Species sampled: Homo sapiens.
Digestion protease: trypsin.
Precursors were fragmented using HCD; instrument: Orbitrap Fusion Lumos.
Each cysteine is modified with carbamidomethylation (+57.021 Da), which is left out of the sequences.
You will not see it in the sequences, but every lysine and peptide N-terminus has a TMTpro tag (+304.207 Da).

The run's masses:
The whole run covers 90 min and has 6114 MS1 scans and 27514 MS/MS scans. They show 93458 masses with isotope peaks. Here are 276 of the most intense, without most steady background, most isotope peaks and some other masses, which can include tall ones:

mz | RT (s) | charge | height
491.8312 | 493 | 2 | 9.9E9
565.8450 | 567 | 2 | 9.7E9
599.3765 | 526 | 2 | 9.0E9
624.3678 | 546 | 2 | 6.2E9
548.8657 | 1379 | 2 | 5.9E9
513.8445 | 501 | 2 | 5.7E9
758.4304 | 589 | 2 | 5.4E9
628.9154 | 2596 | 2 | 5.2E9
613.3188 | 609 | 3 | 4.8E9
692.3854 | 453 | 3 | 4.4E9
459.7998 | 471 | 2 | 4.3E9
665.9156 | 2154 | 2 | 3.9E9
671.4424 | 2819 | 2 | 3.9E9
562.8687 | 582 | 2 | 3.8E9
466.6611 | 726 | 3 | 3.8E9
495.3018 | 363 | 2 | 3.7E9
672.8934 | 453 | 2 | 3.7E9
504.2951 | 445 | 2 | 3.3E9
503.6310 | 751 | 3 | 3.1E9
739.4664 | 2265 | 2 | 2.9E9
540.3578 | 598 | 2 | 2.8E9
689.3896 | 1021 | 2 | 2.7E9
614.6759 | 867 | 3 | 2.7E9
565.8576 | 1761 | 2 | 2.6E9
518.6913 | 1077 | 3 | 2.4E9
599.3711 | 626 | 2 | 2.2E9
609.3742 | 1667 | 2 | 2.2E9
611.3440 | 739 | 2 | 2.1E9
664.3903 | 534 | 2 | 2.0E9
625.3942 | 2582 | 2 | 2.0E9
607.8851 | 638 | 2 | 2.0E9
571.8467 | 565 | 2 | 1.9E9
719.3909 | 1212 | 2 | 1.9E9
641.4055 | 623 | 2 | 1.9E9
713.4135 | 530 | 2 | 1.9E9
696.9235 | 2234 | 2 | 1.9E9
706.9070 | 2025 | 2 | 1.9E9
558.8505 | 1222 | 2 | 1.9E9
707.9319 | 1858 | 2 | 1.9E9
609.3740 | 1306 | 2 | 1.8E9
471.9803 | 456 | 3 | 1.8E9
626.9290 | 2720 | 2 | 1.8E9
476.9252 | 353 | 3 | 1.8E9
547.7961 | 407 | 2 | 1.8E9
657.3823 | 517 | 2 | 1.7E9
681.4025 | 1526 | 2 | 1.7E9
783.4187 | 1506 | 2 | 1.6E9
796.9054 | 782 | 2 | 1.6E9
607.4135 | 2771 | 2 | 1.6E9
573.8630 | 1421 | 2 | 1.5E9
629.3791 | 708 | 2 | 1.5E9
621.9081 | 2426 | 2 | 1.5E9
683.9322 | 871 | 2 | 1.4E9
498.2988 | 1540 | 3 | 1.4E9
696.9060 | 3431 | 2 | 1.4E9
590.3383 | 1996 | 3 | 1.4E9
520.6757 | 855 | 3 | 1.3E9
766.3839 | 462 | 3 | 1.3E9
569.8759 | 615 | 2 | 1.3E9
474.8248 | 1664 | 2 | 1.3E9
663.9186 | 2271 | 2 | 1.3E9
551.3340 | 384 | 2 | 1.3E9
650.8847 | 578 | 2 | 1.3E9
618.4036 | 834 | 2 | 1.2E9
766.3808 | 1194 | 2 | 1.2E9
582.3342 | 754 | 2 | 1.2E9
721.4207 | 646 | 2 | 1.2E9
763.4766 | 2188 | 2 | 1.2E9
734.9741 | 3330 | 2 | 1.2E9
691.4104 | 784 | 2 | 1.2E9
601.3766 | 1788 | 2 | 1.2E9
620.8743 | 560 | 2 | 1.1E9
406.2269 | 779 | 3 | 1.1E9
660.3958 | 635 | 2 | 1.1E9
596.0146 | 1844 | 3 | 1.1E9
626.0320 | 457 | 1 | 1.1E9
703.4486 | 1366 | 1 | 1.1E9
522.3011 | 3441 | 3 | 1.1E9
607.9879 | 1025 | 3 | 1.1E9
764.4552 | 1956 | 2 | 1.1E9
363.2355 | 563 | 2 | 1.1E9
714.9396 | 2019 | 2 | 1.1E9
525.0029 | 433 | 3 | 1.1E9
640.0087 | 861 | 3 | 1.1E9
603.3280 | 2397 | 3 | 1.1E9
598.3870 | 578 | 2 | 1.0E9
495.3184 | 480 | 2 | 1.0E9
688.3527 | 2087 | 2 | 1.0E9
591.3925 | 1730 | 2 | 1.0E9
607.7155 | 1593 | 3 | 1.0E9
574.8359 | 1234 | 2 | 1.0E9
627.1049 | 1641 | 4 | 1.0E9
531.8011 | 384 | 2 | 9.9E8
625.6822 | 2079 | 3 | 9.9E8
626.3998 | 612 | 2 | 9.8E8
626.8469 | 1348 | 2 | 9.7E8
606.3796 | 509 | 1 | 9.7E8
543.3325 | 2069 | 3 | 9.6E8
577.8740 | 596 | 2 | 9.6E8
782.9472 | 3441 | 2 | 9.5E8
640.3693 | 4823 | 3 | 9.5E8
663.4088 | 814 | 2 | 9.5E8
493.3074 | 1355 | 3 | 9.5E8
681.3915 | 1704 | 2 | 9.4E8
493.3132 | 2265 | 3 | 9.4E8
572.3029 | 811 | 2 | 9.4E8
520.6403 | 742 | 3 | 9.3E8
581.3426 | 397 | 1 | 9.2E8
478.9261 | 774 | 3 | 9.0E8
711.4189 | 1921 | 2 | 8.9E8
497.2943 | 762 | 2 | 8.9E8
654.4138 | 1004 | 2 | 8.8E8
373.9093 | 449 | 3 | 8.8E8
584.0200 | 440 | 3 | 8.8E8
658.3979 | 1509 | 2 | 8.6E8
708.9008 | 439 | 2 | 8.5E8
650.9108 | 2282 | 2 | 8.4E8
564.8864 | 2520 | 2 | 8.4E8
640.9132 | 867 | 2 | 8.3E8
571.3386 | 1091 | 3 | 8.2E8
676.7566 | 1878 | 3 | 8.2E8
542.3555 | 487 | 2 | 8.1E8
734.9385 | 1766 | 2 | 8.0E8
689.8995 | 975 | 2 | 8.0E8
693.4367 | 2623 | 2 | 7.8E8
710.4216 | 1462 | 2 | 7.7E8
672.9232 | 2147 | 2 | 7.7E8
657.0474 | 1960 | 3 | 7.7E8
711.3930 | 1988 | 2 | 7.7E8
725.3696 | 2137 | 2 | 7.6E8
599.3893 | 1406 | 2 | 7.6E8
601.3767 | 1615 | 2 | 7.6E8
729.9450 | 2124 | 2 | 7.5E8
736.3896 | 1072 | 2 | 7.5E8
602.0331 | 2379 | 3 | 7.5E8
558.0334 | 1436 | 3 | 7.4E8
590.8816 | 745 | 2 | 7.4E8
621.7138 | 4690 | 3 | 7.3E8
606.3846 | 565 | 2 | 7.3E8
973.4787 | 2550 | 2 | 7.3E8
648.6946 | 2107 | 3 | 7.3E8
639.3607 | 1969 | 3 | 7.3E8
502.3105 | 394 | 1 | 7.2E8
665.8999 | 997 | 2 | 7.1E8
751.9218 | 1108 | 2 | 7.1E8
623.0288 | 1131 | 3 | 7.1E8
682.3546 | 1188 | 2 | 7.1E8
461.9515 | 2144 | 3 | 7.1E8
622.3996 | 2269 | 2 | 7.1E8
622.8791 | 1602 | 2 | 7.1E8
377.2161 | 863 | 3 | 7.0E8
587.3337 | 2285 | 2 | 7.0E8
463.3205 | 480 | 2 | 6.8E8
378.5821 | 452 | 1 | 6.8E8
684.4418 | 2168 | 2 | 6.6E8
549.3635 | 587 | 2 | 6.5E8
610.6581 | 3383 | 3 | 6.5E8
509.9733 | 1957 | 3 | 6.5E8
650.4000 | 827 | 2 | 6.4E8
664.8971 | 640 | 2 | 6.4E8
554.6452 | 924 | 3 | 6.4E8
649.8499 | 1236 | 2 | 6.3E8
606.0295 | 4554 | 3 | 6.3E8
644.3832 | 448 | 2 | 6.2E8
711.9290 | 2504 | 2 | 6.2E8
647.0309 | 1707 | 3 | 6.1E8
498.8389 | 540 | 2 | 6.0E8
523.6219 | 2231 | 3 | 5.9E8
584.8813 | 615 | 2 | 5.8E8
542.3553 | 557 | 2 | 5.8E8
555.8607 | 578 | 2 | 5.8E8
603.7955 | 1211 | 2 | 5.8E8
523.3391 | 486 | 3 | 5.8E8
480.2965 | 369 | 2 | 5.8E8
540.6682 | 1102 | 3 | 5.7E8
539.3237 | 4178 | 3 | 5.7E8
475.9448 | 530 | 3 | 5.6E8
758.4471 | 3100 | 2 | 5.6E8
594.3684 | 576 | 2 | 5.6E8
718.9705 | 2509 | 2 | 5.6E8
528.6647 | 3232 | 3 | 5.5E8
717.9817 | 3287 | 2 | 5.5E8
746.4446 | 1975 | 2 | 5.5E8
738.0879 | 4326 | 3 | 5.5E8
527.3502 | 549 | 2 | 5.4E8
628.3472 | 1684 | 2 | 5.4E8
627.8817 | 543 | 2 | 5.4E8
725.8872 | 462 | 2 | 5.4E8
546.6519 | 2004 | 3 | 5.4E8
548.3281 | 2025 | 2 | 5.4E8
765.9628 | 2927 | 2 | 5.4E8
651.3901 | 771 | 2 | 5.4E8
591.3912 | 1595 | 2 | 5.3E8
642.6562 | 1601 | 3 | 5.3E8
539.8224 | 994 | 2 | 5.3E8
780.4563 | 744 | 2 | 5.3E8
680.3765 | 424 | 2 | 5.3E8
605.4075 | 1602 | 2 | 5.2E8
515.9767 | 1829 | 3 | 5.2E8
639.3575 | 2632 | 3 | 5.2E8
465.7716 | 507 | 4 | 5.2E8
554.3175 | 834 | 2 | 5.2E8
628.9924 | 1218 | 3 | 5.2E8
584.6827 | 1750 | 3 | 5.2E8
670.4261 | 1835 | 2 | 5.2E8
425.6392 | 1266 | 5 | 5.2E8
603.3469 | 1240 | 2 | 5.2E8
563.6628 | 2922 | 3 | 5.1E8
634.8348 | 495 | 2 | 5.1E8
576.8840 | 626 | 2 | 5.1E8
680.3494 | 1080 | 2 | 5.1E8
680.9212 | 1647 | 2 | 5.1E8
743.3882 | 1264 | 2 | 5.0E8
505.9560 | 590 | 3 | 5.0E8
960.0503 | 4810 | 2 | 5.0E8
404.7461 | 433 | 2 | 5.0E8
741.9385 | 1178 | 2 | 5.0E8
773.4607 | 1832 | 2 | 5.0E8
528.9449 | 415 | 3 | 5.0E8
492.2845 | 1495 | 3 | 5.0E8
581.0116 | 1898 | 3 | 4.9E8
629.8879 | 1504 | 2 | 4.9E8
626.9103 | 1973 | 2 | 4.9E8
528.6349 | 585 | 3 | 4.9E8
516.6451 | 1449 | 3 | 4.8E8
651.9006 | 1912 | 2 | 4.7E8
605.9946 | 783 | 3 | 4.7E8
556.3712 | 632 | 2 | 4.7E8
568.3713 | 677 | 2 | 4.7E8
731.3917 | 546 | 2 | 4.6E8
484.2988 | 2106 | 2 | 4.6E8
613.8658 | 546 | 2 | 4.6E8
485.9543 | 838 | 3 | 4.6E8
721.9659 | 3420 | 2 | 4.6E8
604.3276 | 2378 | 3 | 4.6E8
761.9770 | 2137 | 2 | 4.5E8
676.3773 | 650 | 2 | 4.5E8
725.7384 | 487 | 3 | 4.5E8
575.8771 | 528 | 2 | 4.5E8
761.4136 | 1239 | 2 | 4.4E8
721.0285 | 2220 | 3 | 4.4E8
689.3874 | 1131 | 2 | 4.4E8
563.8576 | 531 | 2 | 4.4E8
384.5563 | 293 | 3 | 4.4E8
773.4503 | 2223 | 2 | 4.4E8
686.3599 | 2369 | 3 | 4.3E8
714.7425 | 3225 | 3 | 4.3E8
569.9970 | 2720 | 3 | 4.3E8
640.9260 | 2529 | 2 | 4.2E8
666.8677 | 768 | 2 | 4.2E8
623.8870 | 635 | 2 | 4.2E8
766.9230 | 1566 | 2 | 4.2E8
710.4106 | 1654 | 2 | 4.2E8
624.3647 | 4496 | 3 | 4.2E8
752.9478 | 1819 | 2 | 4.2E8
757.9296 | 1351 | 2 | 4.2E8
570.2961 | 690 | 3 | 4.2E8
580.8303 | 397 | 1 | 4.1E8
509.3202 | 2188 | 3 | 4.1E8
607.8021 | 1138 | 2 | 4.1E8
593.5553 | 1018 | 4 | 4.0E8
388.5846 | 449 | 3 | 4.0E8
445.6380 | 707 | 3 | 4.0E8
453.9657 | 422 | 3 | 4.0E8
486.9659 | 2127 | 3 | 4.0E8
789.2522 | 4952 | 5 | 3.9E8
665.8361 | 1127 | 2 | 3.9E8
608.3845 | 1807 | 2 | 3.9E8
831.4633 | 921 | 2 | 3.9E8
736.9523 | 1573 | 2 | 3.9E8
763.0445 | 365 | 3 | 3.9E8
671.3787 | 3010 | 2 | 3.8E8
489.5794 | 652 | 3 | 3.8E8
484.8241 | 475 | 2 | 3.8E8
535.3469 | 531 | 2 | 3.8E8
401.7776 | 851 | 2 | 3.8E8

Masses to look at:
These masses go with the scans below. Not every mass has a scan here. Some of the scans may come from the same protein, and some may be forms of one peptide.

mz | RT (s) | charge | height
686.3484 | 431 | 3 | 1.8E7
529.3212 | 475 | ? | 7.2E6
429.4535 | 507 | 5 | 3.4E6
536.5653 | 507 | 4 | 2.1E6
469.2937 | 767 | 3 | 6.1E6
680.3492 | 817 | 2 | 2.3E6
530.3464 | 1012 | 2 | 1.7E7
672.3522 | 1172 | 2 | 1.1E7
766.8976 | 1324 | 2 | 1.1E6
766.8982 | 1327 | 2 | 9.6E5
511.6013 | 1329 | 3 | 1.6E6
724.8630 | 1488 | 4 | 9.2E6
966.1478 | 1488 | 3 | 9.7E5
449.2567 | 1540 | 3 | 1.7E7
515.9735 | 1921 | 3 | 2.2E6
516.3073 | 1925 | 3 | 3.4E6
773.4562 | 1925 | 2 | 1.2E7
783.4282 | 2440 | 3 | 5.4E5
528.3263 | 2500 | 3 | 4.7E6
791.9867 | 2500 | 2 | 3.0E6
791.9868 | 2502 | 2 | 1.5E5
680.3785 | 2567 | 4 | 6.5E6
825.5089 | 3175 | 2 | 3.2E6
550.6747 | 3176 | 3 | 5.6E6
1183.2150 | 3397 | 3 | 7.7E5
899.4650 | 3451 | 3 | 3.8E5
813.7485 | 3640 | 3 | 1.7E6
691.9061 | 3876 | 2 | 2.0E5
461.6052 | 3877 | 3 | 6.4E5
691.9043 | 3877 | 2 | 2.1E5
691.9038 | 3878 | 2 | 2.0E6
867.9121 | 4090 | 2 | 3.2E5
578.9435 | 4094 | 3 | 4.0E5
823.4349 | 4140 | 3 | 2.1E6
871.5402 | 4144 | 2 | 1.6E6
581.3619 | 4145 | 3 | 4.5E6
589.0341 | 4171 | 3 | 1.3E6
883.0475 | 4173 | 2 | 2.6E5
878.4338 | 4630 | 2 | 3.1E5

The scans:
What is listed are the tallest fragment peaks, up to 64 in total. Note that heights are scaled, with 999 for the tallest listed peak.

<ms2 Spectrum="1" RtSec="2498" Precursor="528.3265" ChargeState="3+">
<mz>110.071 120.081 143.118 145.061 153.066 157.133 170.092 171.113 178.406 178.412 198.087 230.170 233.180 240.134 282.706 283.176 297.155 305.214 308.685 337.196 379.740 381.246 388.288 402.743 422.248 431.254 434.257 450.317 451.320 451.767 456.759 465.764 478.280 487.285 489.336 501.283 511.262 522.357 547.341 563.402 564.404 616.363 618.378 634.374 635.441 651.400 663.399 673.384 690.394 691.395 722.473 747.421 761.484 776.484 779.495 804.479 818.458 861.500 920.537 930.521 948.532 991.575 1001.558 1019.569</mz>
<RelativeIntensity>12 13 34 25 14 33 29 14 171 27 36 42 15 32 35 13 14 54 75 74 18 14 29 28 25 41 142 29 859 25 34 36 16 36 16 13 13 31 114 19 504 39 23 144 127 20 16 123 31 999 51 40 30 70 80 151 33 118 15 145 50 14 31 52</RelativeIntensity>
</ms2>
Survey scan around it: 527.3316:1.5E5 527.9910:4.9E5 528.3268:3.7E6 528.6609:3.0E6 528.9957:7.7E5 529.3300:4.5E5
Fragment assignments: 143.118 int. GL-CO | 145.061 int. SG | 171.113 int. GL | 282.706 y2^2 | 305.214 whole tag | 381.246 y5-H2O^2 | 434.257 b1 | 451.320 y1 | 547.341 b2 | 564.404 y2 | 616.363 b3-H2O | 634.374 b3 | 635.441 y3 | 663.399 a4 | 673.384 b4-H2O | 691.395 b4 | 722.473 y4 | 761.484 y5-H2O | 776.484 a5 | 779.495 y5 | 804.479 b5 | 861.500 b6 | 920.537 a7 | 930.521 b7-H2O | 948.532 b7 | 991.575 a8 | 1001.558 b8-H2O | 1019.569 b8
Candidates, best first:
  ELSGLGSALK, 99%
From: Very long-chain specific acyl-CoA dehydrogenase, mitochondrial (ACADVL, P49748)

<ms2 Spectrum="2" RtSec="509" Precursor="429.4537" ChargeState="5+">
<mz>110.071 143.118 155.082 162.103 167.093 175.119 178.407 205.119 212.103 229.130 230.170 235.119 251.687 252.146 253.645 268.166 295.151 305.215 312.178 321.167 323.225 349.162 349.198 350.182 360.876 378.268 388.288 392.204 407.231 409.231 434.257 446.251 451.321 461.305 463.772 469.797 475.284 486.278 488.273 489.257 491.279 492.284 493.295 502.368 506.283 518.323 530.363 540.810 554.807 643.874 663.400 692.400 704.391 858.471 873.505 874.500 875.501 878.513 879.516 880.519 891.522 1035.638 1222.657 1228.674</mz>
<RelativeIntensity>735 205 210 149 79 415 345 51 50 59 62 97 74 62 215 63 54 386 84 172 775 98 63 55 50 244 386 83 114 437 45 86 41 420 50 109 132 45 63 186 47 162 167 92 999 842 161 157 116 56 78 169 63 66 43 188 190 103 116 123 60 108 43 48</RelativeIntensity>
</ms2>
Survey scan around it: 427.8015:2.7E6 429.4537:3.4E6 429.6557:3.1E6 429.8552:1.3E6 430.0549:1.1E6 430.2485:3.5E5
Fragment assignments: 110.071 imm. H | 155.082 int. PG | 175.119 y1 | 205.119 y3^2 | 212.103 int. PGG | 235.119 int. HP | 253.645 y4^2 | 295.151 y2-NH3 | 305.215 whole tag | 312.178 y2 | 349.162 int. PGGH | 392.204 y3-NH3 | 409.231 y3 | 469.797 y5^2 | 488.273 y4-H2O | 489.257 y4-NH3 | 502.368 int. PK-CO | 506.283 y4 | 518.323 y6^2 | 530.363 int. PK | 554.807 b9^2 | 643.874 y9^2 | 692.400 y10^2 | 878.513 int. PGGHPK | 1035.638 y6
Candidates, best first:
  PGLSTPGGHPKPPHR, 99%
From: Splicing factor, proline- and glutamine-rich (SFPQ, P23246)

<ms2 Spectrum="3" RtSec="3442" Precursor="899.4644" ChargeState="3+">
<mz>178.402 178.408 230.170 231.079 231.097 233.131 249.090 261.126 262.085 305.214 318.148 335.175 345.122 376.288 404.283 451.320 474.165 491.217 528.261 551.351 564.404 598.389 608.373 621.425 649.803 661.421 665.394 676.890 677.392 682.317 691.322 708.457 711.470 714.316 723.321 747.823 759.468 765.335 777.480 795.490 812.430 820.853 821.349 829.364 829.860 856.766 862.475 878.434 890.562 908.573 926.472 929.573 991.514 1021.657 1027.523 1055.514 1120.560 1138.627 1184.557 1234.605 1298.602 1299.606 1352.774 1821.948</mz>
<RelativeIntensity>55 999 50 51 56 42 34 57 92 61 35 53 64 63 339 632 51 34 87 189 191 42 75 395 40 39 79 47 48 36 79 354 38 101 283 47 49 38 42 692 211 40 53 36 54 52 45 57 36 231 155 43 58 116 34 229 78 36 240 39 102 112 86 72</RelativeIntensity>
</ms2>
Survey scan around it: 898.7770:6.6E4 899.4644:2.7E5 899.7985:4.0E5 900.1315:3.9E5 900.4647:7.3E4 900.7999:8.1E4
Fragment assignments: 231.079 int. M(+15.99)T-H2O | 231.097 int. TE | 249.090 int. M(+15.99)T | 262.085 int. M(+15.99)N | 305.214 whole tag | 376.288 a1 | 404.283 b1 | 451.320 y1 | 491.217 int. M(+15.99)TEL | 551.351 b2 | 564.404 y2 | 608.373 b3 | 621.425 y3 | 665.394 b4 | 708.457 y4 | 777.480 y5-H2O | 795.490 y5 | 812.430 b5 | 862.475 b6-CH4SO | 890.562 y6-H2O | 908.573 y6 | 926.472 b6 | 991.514 b7-CH4SO | 1021.657 y7 | 1027.523 a7 | 1055.514 b7 | 1120.560 b8-CH4SO | 1184.557 b8 | 1234.605 b9-CH4SO | 1298.602 b9 | 1299.606 b9 13C
Candidates, best first:
  VFGGM(+15.99)NEENM(+15.99)TELLSSGLK, 99%
From: Muskelin (MKLN1, Q9UL63)

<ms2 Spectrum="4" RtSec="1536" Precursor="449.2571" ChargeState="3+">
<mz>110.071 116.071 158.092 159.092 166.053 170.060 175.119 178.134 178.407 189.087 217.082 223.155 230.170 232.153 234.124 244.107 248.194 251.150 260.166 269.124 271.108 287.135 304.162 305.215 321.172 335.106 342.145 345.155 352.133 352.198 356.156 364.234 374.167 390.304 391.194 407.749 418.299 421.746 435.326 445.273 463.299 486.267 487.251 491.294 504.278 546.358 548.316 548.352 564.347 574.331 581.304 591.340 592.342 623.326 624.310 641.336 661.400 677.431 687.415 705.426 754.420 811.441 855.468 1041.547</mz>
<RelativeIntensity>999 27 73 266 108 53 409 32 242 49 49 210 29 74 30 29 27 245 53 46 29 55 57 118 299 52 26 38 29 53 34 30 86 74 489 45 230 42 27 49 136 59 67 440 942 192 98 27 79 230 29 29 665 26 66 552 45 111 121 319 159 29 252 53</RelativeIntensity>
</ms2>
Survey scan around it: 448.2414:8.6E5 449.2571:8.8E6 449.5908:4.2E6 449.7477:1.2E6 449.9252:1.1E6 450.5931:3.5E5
Fragment assignments: 110.071 imm. H | 158.092 y1-NH3 | 159.092 imm. W | 175.119 y1 | 189.087 int. SE-CO | 217.082 int. SE | 223.155 int. LH-CO | 251.150 int. LH | 287.135 y2-NH3 | 304.162 y2 | 305.215 whole tag | 321.172 y5^2 | 352.198 int. TLH | 364.234 int. LHL | 374.167 y3-NH3 | 391.194 y3 | 421.746 b4^2 | 463.299 a1 | 486.267 y4-H2O | 487.251 y4-NH3 | 491.294 b1 | 504.278 y4 | 564.347 a2 | 574.331 b2-H2O | 592.342 b2 | 623.326 y5-H2O | 624.310 y5-NH3 | 641.336 y5 | 677.431 a3 | 687.415 b3-H2O | 705.426 b3 | 754.420 y6 | 855.468 y7
Candidates, best first:
  WTLHLSER, 99%
From: Alpha/beta hydrolase domain-containing protein 17B (ABHD17B, Q5VST6)

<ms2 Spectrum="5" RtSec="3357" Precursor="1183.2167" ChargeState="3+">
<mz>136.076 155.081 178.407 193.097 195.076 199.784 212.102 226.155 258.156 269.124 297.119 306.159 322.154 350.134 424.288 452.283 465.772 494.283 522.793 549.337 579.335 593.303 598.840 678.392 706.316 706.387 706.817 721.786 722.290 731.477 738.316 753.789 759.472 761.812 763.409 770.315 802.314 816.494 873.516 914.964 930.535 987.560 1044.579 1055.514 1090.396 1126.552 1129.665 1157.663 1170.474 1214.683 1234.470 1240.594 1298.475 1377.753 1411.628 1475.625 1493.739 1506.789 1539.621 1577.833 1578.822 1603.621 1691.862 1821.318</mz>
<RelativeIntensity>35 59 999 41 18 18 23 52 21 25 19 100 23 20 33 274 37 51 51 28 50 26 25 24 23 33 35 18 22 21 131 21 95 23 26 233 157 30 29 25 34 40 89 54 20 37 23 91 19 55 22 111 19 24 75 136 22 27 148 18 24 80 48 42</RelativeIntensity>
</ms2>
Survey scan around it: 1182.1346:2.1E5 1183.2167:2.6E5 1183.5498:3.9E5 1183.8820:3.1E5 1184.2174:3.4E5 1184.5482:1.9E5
Fragment assignments: 136.076 imm. Y | 269.124 int. NPG | 306.159 y2 | 350.134 int. GYE | 424.288 a1 | 452.283 b1 | 549.337 b2 | 721.786 y14-CH4SO^2 | 722.290 y14-CH4SO^2 13C | 731.477 a4 | 753.789 y14^2 | 759.472 b4 | 770.315 y15-CH4SO^2 | 802.314 y15^2 | 816.494 b5 | 873.516 b6 | 930.535 b7 | 987.560 b8 | 1044.579 b9 | 1090.396 y10 | 1129.665 a10 | 1157.663 b10 | 1214.683 b11 | 1377.753 b12 | 1506.789 b13 | 1539.621 y15-CH4SO | 1577.833 b14 | 1603.621 y15 | 1691.862 b15
Candidates, best first:
  FPPLGGGGGIGYEANPGVPPATM(+15.99)SGSM(+31.99)MGSDMR, 40%
  FPPLGGGGGIGYEANPGVPPATM(+15.99)SGSMM(+31.99)GSDMR, 40%
From: Splicing factor, proline- and glutamine-rich (SFPQ, P23246)

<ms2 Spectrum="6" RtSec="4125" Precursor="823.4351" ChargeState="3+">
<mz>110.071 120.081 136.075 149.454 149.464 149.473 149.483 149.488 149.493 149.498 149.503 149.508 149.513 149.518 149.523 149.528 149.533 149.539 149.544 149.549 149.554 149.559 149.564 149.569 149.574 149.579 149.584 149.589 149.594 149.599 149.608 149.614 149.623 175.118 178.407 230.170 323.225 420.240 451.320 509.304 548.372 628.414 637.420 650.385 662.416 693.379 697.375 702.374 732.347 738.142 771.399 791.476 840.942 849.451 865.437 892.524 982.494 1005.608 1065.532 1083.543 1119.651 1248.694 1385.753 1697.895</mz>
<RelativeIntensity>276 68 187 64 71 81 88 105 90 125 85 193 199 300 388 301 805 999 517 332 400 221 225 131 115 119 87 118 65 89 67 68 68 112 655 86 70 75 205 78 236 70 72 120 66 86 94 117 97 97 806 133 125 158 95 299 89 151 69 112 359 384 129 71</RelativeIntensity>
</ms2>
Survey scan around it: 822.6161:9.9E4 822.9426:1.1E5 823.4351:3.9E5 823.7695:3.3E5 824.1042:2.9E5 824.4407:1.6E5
Fragment assignments: 110.071 imm. H | 120.081 imm. F | 136.075 imm. Y | 175.118 y1 | 509.304 b2 | 628.414 y5 | 693.379 y11^2 | 732.347 b10^2 | 771.399 b4 | 791.476 y6 | 840.942 y14-NH3^2 | 849.451 y14^2 | 892.524 y7 | 982.494 b6 | 1005.608 y8 | 1065.532 b7-H2O | 1083.543 b7 | 1119.651 y9 | 1248.694 y10 | 1385.753 y11 | 1697.895 y14
Candidates, best first:
  GFFDPNTHENLTYVQLLR, 99%
From: Epiplakin (EPPK1, P58107)

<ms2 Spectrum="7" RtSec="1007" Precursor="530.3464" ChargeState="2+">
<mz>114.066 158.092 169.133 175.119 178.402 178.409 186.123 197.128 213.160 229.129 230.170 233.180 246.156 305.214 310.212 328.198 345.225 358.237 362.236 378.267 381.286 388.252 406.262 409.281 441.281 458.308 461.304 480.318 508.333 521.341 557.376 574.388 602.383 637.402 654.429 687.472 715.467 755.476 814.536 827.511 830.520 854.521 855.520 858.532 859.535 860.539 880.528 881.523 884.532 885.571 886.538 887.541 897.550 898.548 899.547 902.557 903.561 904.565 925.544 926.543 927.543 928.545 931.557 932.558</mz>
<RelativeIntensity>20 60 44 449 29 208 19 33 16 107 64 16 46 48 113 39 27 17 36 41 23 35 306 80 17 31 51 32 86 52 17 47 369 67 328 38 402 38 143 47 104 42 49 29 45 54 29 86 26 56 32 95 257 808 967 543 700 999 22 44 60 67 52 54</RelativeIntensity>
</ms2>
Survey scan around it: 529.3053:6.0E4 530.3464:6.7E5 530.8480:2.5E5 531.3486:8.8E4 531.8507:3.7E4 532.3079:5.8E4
Fragment assignments: 158.092 y1-NH3 | 175.119 y1 | 229.129 y2-NH3 | 246.156 y2 | 305.214 whole tag | 310.212 int. PVL | 328.198 y3-NH3 | 345.225 y3 | 378.267 a1 | 406.262 b1 | 409.281 int. PVLV | 441.281 y4-NH3 | 458.308 y4 | 480.318 int. PVLVA | 521.341 p-H2O^2 | 557.376 y5 | 574.388 a3 | 602.383 b3 | 637.402 y6-NH3 | 654.429 y6 | 687.472 a4 | 715.467 b4 | 814.536 b5 | 885.571 b6
Candidates, best first:
  TPVLVAR, 99%
From: Kinase D-interacting substrate of 220 kDa (KIDINS220, Q9ULH0)

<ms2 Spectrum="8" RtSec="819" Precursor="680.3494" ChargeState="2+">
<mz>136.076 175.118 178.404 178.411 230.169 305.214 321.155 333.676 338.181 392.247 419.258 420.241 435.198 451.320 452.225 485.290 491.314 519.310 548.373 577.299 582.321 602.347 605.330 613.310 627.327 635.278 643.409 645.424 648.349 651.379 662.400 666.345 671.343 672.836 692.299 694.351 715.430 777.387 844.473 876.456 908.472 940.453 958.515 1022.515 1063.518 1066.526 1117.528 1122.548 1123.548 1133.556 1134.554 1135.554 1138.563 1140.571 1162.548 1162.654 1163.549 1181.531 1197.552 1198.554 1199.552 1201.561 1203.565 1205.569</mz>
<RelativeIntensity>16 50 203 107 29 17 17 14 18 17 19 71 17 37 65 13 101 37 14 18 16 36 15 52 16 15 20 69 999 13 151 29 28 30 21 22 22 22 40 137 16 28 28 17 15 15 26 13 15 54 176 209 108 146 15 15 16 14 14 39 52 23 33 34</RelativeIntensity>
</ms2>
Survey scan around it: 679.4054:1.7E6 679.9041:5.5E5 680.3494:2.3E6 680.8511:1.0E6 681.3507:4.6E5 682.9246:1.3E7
Fragment assignments: 136.076 imm. Y | 175.118 y1 | 305.214 whole tag | 321.155 y2-NH3 | 338.181 y2 | 392.247 a1 | 420.241 b1 | 435.198 y3-NH3 | 452.225 y3 | 491.314 a2 | 519.310 b2 | 602.347 b3-CH4SO | 648.349 p-CH4SO^2 | 666.345 b3 | 671.343 p-H2O^2 | 694.351 y5 | 715.430 b4-CH4SO | 777.387 y6-CH4SO | 844.473 b5-CH4SO | 876.456 y7-CH4SO | 908.472 b5 | 940.453 y7 | 958.515 b6-CH4SO | 1022.515 b6
Candidates, best first:
  DVM(+15.99)LENYR, 90%
From: Zinc finger protein 92 (ZNF92, Q03936) (or a close relative)

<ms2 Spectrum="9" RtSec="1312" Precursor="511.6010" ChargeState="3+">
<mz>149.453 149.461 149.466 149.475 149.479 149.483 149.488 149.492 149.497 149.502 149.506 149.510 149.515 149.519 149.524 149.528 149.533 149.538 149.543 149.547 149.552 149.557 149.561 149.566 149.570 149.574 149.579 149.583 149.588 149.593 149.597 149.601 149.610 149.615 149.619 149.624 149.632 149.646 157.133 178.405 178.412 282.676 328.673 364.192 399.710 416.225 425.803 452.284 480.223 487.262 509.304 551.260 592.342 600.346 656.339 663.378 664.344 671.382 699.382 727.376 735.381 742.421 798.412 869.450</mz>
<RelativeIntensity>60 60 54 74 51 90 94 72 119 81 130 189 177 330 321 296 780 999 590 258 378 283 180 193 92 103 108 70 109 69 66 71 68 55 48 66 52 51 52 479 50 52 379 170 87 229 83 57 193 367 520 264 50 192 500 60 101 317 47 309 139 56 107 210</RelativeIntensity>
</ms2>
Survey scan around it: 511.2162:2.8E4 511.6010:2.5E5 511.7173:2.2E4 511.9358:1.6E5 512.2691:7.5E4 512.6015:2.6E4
Fragment assignments: 416.225 y4-CH4SO | 452.284 b1 | 480.223 y4 | 487.262 y5-CH4SO | 509.304 b2 | 551.260 y5 | 592.342 b3-CH4SO | 600.346 y6-CH4SO | 656.339 b3 | 663.378 b4-CH4SO | 664.344 y6 | 671.382 y7-CH4SO | 699.382 a4 | 727.376 b4 | 735.381 y7 | 742.421 y8-CH4SO | 798.412 b5 | 869.450 b6
Candidates, best first:
  FGM(+15.99)AAALAGTM(+15.99)R, 99%
From: Very long-chain specific acyl-CoA dehydrogenase, mitochondrial (ACADVL, P49748)

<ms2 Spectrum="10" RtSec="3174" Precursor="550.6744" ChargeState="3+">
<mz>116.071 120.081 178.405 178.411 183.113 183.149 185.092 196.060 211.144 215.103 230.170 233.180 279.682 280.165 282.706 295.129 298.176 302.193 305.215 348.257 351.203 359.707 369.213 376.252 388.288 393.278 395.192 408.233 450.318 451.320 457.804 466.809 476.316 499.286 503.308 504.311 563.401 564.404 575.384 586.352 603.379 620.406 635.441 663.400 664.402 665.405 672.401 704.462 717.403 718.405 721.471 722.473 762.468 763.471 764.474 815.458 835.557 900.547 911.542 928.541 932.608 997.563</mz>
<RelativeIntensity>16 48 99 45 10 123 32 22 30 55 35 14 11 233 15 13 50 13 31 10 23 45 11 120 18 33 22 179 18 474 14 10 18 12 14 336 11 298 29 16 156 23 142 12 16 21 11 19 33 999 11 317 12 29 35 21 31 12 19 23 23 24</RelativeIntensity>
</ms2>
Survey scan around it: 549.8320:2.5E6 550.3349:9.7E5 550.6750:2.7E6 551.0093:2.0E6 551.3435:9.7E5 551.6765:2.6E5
Fragment assignments: 183.149 int. PL-CO | 211.144 int. PL | 215.103 int. VD | 280.165 int. PLS-H2O | 282.706 y2^2 | 298.176 int. PLS | 305.215 whole tag | 348.257 a1 | 369.213 int. PLSA | 376.252 b1 | 451.320 y1 | 457.804 y6-H2O^2 | 466.809 y6^2 | 476.316 a2 | 504.311 b2 | 564.404 y2 | 575.384 a3 | 586.352 b3-NH3 | 603.379 b3 | 635.441 y3 | 704.462 y4-H2O | 718.405 b4 | 722.473 y4 | 815.458 b5 | 835.557 y5 | 900.547 a6 | 928.541 b6 | 932.608 y6 | 997.563 b7-H2O
Candidates, best first:
  AQVDPLSALK, 99%
From: Muskelin (MKLN1, Q9UL63)

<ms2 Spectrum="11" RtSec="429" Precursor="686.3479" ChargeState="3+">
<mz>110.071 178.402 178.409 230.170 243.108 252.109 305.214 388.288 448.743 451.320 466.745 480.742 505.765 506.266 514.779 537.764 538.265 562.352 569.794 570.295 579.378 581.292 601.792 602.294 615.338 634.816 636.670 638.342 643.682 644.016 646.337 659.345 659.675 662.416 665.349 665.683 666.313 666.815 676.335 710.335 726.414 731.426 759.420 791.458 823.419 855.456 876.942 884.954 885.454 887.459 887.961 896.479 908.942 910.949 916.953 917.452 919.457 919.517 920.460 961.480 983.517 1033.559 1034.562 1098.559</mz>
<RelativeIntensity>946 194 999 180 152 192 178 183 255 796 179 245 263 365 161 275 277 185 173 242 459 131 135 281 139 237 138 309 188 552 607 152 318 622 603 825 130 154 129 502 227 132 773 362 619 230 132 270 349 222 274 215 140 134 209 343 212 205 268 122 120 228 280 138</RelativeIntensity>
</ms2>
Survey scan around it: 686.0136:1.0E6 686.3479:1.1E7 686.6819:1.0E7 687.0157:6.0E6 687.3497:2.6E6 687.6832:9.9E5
Fragment assignments: 110.071 imm. H | 305.214 whole tag | 451.320 y1 | 480.742 b5^2 | 537.764 b6^2 | 538.265 b6^2 13C | 562.352 y2-NH3 | 579.378 y2 | 581.292 b2 | 601.792 b7^2 | 646.337 b3-CH4SO | 662.416 y3-CH4SO | 665.349 y8-H2O^2 | 666.313 b8^2 | 666.815 b8^2 13C | 710.335 b3 | 726.414 y3 | 759.420 b4-CH4SO | 791.458 y4-CH4SO | 823.419 b4 | 855.456 y4 | 896.479 b5-CH4SO | 919.517 y5-CH4SO | 983.517 y5 | 1033.559 y6-CH4SO | 1034.562 y6-CH4SO 13C
Candidates, best first:
  M(+15.99)EELHNQEM(+15.99)QK, 99%
From: Splicing factor, proline- and glutamine-rich (SFPQ, P23246)

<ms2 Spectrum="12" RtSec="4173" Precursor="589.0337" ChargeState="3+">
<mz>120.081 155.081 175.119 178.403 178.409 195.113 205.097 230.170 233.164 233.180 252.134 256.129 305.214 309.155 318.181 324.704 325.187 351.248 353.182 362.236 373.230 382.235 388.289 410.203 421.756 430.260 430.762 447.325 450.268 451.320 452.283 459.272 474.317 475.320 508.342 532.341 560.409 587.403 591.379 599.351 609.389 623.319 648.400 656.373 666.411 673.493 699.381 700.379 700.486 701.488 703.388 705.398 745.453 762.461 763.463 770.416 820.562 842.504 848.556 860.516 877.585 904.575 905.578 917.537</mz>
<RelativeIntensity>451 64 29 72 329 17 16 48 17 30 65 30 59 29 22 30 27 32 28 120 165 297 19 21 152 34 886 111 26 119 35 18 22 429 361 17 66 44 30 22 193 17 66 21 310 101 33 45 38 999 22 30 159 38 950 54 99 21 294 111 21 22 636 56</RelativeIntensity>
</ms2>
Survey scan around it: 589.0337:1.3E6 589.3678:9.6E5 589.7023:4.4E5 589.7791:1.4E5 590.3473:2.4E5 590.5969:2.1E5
Fragment assignments: 120.081 imm. F | 155.081 int. GP | 195.113 int. PP | 205.097 int. FG | 252.134 int. GPP | 256.129 int. PGT | 305.214 whole tag | 309.155 int. GPPG | 318.181 int. LFG | 324.704 y4-H2O^2 | 353.182 int. PPGT | 362.236 b1 | 373.230 y5-H2O^2 | 382.235 y5^2 | 410.203 int. PPGTG | 421.756 y6-H2O^2 | 430.762 y6^2 | 447.325 a2 | 450.268 y7-H2O^2 | 451.320 y1 | 459.272 y7^2 | 475.320 b2 | 508.342 y2 | 560.409 a3 | 591.379 y3-H2O | 609.389 y3 | 648.400 y4-H2O | 666.411 y4 | 673.493 a4 | 701.488 b4 | 745.453 y5-H2O | 763.463 y5 | 820.562 a5 | 842.504 y6-H2O | 848.556 b5 | 860.516 y6 | 877.585 a6 | 905.578 b6 | 917.537 y7
Candidates, best first:
  GILLFGPPGTGK, 99%
From: Vacuolar protein sorting-associated protein 4B (VPS4B, O75351) (or a close relative)

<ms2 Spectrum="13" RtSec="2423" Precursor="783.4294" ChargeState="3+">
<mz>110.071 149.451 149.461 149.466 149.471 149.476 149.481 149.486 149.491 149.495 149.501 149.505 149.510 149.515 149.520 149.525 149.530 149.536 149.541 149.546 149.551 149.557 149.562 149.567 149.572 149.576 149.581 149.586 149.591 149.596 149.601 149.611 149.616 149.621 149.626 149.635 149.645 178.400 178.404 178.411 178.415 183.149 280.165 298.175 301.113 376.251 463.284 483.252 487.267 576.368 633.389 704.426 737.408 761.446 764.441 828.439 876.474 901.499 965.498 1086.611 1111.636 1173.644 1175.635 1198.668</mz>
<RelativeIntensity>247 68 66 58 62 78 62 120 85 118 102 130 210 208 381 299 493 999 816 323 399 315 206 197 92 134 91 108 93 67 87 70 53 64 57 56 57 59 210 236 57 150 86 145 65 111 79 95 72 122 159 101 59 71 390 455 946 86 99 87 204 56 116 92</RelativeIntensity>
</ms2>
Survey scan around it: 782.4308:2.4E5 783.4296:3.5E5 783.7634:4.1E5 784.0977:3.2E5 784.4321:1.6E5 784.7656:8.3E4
Fragment assignments: 110.071 imm. H | 280.165 int. PLS-H2O | 298.175 int. PLS | 301.113 int. GAGD | 376.251 b1 | 463.284 b2 | 483.252 y8^2 | 576.368 b3 | 633.389 b4 | 704.426 b5 | 761.446 b6 | 764.441 y7-CH4SO | 828.439 y7 | 876.474 b7 | 901.499 y8-CH4SO | 965.498 y8 | 1086.611 b9 | 1111.636 y10-CH4SO | 1173.644 b10 | 1175.635 y10 | 1198.668 y11-CH4SO
Candidates, best first:
  ASLGAGDPLSPLHPARPLQM(+15.99), 85%
  ASLGAGDPLSPLHP(+15.99)ARPLQM, 5%
  ASLGAGDPLSPLHPARP(+15.99)LQM, 5%
From: Insulin gene enhancer protein ISL-1 (ISL1, P61371)

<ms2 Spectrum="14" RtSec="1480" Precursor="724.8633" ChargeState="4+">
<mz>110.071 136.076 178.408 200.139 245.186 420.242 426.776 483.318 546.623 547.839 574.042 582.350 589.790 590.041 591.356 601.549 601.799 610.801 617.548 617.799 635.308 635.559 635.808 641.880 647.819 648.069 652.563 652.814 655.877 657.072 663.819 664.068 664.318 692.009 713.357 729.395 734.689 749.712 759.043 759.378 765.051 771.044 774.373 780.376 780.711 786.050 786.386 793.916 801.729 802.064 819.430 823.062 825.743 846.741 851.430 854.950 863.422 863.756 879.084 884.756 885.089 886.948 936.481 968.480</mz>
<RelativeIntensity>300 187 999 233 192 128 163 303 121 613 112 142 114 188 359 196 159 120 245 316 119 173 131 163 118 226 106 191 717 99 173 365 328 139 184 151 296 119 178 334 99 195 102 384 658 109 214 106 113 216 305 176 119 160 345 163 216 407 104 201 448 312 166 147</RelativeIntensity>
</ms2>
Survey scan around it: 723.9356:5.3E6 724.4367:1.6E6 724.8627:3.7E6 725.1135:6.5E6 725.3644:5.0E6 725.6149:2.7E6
Fragment assignments: 110.071 imm. H | 136.076 imm. Y | 245.186 y2 | 420.242 b1 | 426.776 b2^2 | 483.318 b3^2 | 547.839 b4^2 | 582.350 b5-H2O^2 | 589.790 y10-NH3^2 | 591.356 b5^2 | 655.877 b6^2 | 729.395 b7^2 | 734.689 b13^3 | 780.376 b14^3 | 780.711 b14^3 13C | 793.916 b8^2 | 823.062 b15^3 | 846.741 b16^3 | 851.430 b9^2 | 884.756 b17^3 | 885.089 b17^3 13C | 886.948 b10^2 | 968.480 b11^2
Candidates, best first:
  DKLESEM(+15.99)EDAYHEHQANLL, 99%
From: Splicing factor, proline- and glutamine-rich (SFPQ, P23246)

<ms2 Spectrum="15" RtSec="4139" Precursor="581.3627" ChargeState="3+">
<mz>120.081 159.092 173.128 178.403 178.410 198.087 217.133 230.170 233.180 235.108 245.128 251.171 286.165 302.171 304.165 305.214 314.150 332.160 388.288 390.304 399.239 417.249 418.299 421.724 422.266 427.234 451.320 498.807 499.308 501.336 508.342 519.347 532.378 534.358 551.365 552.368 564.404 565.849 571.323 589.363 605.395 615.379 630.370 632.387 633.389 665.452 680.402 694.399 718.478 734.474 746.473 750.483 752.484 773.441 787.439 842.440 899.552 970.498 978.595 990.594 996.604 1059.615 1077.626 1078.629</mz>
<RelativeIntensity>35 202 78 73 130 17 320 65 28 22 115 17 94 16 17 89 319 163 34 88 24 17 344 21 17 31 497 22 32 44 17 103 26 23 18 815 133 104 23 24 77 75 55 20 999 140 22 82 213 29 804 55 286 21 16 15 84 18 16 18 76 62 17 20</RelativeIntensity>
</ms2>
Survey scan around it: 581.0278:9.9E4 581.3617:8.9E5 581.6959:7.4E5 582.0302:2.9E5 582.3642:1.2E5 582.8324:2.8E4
Fragment assignments: 120.081 imm. F | 217.133 int. PF-CO | 235.108 int. FS | 245.128 int. PF | 302.171 int. SIT | 305.214 whole tag | 314.150 int. PFS-H2O | 332.160 int. PFS | 390.304 a1 | 418.299 b1 | 451.320 y1 | 498.807 y6^2 | 501.336 b2-H2O | 519.347 b2 | 534.358 y2-H2O | 552.368 y2 | 605.395 a3 | 615.379 b3-H2O | 633.389 b3 | 665.452 y3 | 718.478 a4 | 734.474 y4-H2O | 746.473 b4 | 752.484 y4 | 899.552 y5 | 978.595 y6-H2O | 990.594 b6 | 996.604 y6 | 1059.615 b7-H2O | 1077.626 b7 | 1078.629 b7 13C
Candidates, best first:
  ITNIPFSITK, 99%
From: RNA-binding protein 12 (RBM12, Q9NTZ6)

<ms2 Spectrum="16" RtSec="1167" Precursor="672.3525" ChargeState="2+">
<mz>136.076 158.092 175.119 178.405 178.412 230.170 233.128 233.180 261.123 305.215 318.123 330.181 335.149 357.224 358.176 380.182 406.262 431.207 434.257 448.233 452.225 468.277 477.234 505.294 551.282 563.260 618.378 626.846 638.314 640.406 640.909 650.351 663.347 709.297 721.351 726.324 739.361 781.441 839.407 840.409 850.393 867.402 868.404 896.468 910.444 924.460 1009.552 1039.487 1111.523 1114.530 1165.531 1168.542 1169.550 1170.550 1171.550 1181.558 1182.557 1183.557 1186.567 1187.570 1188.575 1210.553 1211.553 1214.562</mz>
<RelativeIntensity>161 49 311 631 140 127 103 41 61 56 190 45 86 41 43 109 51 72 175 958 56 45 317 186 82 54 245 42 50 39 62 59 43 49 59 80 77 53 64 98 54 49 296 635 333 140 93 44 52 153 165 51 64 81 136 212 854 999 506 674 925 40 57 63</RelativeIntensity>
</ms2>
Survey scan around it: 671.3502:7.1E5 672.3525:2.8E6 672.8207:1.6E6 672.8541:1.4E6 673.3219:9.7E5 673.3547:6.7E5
Relative to scan 8, this peptide measures about 15.99 Da lighter. Shared peaks include that scan's y1 and y3. Shifted by that mass: that scan's b3 to 650.351, y7 to 924.460.
Fragment assignments: 136.076 imm. Y | 158.092 y1-NH3 | 175.119 y1 | 305.215 whole tag | 452.225 y3 | 563.260 y4-H2O | 650.351 b3 | 663.347 p-H2O^2 | 924.460 y7
Candidates, best first:
  DVMLENYR, 75%
From: Zinc finger protein 92 (ZNF92, Q03936) (or a close relative), if the peptide is right

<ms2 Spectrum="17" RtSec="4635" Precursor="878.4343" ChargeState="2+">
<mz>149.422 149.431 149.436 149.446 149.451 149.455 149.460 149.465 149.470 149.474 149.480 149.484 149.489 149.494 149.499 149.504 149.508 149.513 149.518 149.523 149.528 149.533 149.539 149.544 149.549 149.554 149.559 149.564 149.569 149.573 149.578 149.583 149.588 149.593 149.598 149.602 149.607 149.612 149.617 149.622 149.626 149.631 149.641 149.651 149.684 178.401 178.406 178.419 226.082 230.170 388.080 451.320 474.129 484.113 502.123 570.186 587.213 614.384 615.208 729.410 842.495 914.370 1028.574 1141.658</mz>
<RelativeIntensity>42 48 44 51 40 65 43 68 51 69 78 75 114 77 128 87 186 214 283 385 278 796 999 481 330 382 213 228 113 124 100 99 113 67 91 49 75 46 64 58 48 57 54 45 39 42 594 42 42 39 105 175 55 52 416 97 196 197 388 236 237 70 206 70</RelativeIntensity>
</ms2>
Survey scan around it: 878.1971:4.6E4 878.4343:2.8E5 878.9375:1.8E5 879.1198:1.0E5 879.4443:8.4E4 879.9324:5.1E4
Fragment assignments: none
Candidates, best first: none found

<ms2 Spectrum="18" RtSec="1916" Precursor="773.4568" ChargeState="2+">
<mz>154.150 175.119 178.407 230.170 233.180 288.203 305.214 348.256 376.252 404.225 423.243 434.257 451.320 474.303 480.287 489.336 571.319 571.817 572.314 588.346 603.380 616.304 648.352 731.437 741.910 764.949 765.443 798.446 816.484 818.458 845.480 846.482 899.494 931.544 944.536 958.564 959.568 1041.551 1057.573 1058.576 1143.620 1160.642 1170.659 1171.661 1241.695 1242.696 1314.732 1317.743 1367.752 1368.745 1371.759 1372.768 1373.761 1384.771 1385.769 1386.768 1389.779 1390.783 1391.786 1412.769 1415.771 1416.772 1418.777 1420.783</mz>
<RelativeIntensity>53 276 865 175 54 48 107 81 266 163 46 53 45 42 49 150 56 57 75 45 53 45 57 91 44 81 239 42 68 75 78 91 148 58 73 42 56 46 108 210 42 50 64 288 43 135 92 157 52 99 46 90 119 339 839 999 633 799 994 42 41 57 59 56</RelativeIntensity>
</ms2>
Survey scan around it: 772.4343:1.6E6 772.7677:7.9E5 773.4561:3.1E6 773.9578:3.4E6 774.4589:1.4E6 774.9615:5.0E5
Fragment assignments: 175.119 y1 | 288.203 y2 | 305.214 whole tag | 348.256 a1 | 376.252 b1 | 474.303 y4 | 489.336 b2 | 571.319 y5-NH3 | 588.346 y5 | 603.380 b3 | 731.437 b4 | 764.949 p-NH3^2 | 798.446 y7-NH3 | 845.480 b5 | 958.564 b6 | 1057.573 y9 | 1170.659 y10
Candidates, best first:
  AINQNLNSVLR, 90%
From: Kinase D-interacting substrate of 220 kDa (KIDINS220, Q9ULH0)

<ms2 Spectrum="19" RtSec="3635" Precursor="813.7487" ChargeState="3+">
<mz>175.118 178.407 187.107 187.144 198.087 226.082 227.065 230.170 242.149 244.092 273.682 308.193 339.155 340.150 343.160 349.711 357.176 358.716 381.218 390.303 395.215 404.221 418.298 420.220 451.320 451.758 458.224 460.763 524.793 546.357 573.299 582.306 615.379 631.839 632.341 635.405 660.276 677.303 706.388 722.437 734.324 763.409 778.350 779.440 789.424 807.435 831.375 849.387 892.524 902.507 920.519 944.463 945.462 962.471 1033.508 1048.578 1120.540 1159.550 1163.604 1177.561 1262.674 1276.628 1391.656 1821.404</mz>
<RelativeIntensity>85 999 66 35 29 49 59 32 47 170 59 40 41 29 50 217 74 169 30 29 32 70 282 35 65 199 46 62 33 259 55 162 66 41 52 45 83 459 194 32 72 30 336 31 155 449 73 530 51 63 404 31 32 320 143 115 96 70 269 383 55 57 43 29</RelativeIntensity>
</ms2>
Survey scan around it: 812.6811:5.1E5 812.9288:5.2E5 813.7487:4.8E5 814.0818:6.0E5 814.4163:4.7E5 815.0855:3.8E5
Fragment assignments: 175.118 y1 | 242.149 int. LQ | 244.092 int. QD | 339.155 y6^2 | 343.160 int. QDV | 357.176 int. LQD | 390.303 a1 | 418.298 b1 | 420.220 y4 | 458.224 int. TLQD | 546.357 b2 | 660.276 y6-NH3 | 677.303 y6 | 706.388 b3 | 778.350 y7 | 779.440 a4 | 789.424 b4-H2O | 807.435 b4 | 831.375 y8-H2O | 849.387 y8 | 892.524 a5 | 902.507 b5-H2O | 920.519 b5 | 944.463 y9-H2O | 945.462 y9-H2O 13C | 962.471 y9 | 1033.508 y10 | 1048.578 b6 | 1120.540 y11 | 1159.550 y12-H2O | 1163.604 b7 | 1177.561 y12 | 1262.674 b8 | 1276.628 y13 | 1391.656 y14
Candidates, best first:
  IQCTLQDVGSALATPCSSAR, 99%
From: Corrinoid adenosyltransferase MMAB (MMAB, Q96EY8)

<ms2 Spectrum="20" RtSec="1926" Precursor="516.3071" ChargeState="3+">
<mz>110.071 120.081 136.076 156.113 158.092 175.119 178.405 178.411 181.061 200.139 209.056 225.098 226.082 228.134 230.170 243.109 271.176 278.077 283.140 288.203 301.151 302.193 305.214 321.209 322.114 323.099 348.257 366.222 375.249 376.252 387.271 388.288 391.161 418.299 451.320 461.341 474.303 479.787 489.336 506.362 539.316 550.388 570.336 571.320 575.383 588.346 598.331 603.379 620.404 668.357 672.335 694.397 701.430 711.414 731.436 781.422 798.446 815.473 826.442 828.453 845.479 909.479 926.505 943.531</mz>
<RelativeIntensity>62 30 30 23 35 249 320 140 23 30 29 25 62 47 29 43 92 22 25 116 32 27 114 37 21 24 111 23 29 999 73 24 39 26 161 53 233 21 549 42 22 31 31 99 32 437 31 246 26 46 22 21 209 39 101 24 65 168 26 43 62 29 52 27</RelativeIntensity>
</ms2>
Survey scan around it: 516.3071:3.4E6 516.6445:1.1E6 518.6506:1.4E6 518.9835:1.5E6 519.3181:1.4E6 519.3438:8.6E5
Fragment assignments: 158.092 y1-NH3 | 175.119 y1 | 200.139 int. IN-CO | 228.134 int. IN | 243.109 int. NQ | 271.176 y2-NH3 | 283.140 int. NSV-H2O | 288.203 y2 | 301.151 int. NSV | 305.214 whole tag | 348.257 a1 | 376.252 b1 | 387.271 y3 | 461.341 a2 | 474.303 y4 | 489.336 b2 | 570.336 y5-H2O | 571.320 y5-NH3 | 575.383 a3 | 588.346 y5 | 603.379 b3 | 701.430 y6 | 731.436 b4 | 798.446 y7-NH3 | 815.473 y7 | 828.453 b5-NH3 | 845.479 b5 | 926.505 y8-NH3 | 943.531 y8
Candidates, best first:
  AINQNLNSVLR at M+1, 99%
From: Kinase D-interacting substrate of 220 kDa (KIDINS220, Q9ULH0)

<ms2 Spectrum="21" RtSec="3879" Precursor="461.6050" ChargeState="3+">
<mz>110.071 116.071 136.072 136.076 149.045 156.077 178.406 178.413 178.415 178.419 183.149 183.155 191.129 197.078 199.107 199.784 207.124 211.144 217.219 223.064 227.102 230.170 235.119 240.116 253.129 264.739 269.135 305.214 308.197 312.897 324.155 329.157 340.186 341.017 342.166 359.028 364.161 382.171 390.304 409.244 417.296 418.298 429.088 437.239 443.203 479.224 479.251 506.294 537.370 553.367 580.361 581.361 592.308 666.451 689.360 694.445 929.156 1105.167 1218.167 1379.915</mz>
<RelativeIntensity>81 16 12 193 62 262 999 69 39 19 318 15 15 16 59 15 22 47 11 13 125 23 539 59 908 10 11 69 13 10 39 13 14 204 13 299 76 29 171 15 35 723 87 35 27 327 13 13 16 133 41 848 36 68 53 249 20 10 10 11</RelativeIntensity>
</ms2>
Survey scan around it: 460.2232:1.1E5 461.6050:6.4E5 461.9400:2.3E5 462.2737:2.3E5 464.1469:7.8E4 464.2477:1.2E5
Fragment assignments: 110.071 imm. H | 136.076 imm. Y | 156.077 y1 | 183.149 int. IP-CO | 199.107 int. PE-CO | 211.144 int. IP | 227.102 int. PE | 235.119 y2-H2O | 240.116 y4^2 | 253.129 y2 | 305.214 whole tag | 308.197 int. PLP | 324.155 int. PEP | 340.186 int. LPE | 364.161 y3-H2O | 382.171 y3 | 390.304 a1 | 418.298 b1 | 437.239 int. PLPE | 479.224 y4 | 553.367 a2 | 581.361 b2 | 592.308 y5 | 666.451 a3 | 689.360 y6 | 694.445 b3
Candidates, best first:
  IYIPLPEPH, 99%
From: Vacuolar protein sorting-associated protein 4B (VPS4B, O75351)

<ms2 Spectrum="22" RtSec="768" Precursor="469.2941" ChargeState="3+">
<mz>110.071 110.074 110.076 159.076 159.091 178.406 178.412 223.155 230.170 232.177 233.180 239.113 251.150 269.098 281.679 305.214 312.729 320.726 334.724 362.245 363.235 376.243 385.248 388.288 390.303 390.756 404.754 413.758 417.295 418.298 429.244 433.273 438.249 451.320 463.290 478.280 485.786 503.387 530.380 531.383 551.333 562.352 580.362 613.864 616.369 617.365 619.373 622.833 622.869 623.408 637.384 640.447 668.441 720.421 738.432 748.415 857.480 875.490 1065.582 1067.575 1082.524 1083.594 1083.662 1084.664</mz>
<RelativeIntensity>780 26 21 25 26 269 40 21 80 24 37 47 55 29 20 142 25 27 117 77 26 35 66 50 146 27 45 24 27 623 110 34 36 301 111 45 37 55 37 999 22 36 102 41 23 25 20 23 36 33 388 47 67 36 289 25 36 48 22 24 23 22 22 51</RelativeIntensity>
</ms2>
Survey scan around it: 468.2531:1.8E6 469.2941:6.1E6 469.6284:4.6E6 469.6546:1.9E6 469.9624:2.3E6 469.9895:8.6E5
Fragment assignments: 110.071 imm. H | 159.076 int. TG | 223.155 int. IH-CO | 239.113 int. HT | 251.150 int. IH | 281.679 y2-H2O^2 | 305.214 whole tag | 334.724 b3^2 | 376.243 b4-H2O^2 | 385.248 b4^2 | 390.303 a1 | 404.754 b5-H2O^2 | 413.758 b5^2 | 418.298 b1 | 429.244 y5-H2O^2 | 438.249 y5^2 | 451.320 y1 | 463.290 p-H2O^3 | 478.280 b6^2 | 485.786 y6-H2O^2 | 503.387 a2 | 531.383 b2 | 562.352 y2-H2O | 580.362 y2 | 619.373 y3-H2O | 637.384 y3 | 640.447 a3 | 668.441 b3 | 720.421 y4-H2O | 738.432 y4 | 857.480 y5-H2O | 875.490 y5
Candidates, best first:
  IIHTGEK, 45%
  LIHTGEK, 25%
  ILHTGEK, 25%
  LLHTGEK, 5%
From: Zinc finger protein 92 (ZNF92, Q03936) (or a close relative)

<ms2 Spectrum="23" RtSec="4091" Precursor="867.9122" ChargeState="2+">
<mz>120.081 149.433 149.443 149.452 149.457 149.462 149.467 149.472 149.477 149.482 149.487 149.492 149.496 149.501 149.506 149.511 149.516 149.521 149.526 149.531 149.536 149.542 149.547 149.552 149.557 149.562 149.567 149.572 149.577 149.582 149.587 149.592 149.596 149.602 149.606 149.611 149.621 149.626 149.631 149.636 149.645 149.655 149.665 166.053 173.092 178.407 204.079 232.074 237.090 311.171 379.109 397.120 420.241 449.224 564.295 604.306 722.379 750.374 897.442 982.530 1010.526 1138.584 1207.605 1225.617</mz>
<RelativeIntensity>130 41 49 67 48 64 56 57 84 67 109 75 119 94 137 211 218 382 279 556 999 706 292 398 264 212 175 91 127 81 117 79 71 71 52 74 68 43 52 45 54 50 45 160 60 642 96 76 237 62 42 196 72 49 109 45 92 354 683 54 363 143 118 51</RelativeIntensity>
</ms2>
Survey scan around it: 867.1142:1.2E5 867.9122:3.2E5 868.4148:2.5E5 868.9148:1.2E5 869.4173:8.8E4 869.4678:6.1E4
Fragment assignments: 120.081 imm. F | 166.053 y1 | 173.092 y2-CH4SO | 237.090 y2 | 379.109 y3-H2O | 397.120 y3 | 420.241 b1 | 564.295 b3 | 722.379 a4 | 750.374 b4 | 897.442 b5 | 982.530 a6 | 1010.526 b6 | 1138.584 b7 | 1207.605 b8-H2O | 1225.617 b8
Candidates, best first:
  DGSWFIQSLCAM(+15.99), 99%
From: Caspase-3 (CASP3, P42574)

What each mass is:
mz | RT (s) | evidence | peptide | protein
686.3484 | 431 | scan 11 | M(+15.99)EELHNQEM(+15.99)QK | SFPQ
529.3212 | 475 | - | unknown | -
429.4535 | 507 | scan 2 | PGLSTPGGHPKPPHR | SFPQ
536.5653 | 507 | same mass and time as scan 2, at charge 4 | PGLSTPGGHPKPPHR | SFPQ
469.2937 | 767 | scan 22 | IIHTGEK (I or L uncertain) | ZNF92 (or a close relative)
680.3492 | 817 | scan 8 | DVM(+15.99)LENYR | ZNF92 (or a close relative)
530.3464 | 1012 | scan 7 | TPVLVAR | KIDINS220
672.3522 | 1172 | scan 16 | DVMLENYR (uncertain) | ZNF92 (or a close relative), if the peptide is right
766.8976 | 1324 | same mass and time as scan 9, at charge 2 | FGM(+15.99)AAALAGTM(+15.99)R | ACADVL
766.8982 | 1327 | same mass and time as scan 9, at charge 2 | FGM(+15.99)AAALAGTM(+15.99)R | ACADVL
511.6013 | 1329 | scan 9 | FGM(+15.99)AAALAGTM(+15.99)R | ACADVL
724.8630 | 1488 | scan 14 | DKLESEM(+15.99)EDAYHEHQANLL | SFPQ
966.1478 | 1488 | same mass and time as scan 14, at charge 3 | DKLESEM(+15.99)EDAYHEHQANLL | SFPQ
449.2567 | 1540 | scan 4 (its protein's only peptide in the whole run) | WTLHLSER | ABHD17B (rests on one peptide)
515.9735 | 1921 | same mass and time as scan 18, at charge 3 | AINQNLNSVLR | KIDINS220
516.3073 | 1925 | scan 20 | AINQNLNSVLR at M+1 | KIDINS220
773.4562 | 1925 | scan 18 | AINQNLNSVLR | KIDINS220
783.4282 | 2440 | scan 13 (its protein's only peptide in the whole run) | ASLGAGDPLSPLHPARPLQM(+15.99) (site uncertain) | ISL1 (rests on one peptide)
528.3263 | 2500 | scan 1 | ELSGLGSALK | ACADVL
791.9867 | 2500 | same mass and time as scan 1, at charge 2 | ELSGLGSALK | ACADVL
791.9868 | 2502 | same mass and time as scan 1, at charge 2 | ELSGLGSALK | ACADVL
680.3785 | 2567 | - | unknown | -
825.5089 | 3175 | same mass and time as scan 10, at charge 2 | AQVDPLSALK | MKLN1
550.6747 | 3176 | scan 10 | AQVDPLSALK | MKLN1
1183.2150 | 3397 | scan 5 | FPPLGGGGGIGYEANPGVPPATM(+15.99)SGSM(+31.99)MGSDMR (site uncertain) | SFPQ
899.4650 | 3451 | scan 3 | VFGGM(+15.99)NEENM(+15.99)TELLSSGLK | MKLN1
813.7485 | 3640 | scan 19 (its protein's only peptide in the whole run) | IQCTLQDVGSALATPCSSAR | MMAB (rests on one peptide)
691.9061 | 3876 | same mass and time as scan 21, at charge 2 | IYIPLPEPH | VPS4B
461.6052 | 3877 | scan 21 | IYIPLPEPH | VPS4B
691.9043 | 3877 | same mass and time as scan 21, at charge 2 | IYIPLPEPH | VPS4B
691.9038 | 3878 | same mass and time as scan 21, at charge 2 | IYIPLPEPH | VPS4B
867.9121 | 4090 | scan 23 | DGSWFIQSLCAM(+15.99) | CASP3
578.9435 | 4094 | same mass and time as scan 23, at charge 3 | DGSWFIQSLCAM(+15.99) | CASP3
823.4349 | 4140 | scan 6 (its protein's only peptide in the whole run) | GFFDPNTHENLTYVQLLR | EPPK1 (rests on one peptide)
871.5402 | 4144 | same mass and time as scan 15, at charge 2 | ITNIPFSITK | RBM12
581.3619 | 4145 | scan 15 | ITNIPFSITK | RBM12
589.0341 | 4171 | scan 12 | GILLFGPPGTGK | VPS4B (or a close relative)
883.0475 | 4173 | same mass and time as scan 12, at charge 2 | GILLFGPPGTGK | VPS4B (or a close relative)
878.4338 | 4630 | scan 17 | unknown | -

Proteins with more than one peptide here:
- Scans 1 and 9: 2 peptides of Very long-chain specific acyl-CoA dehydrogenase, mitochondrial (ACADVL, P49748). These scans cover residues 342-353 and 483-492 of its 655 residues.
- Scans 2, 5, 11 and 14: 4 peptides of Splicing factor, proline- and glutamine-rich (SFPQ, P23246). These scans cover residues 222-236, 517-535, 549-559 and 631-663 of its 707 residues.
- Scans 3 and 10: 2 peptides of Muskelin (MKLN1, Q9UL63). These scans cover residues 89-107 and 648-657 of its 735 residues.
- Scans 7, 18 and 20: 2 peptides of Kinase D-interacting substrate of 220 kDa (KIDINS220, Q9ULH0). These scans cover residues 814-824 and 1036-1042 of its 1771 residues.
- Scans 8 and 22: 2 peptides of Zinc finger protein 92 (ZNF92, Q03936). These scans cover residues 31-38 and 221-227 of its 586 residues. Each could also come from a close relative. Scan 16 may belong here too.
- Scans 12 and 21: 2 peptides of Vacuolar protein sorting-associated protein 4B (VPS4B, O75351). These scans cover residues 169-180 and 296-304 of its 444 residues. 1 of the peptides could also come from a close relative.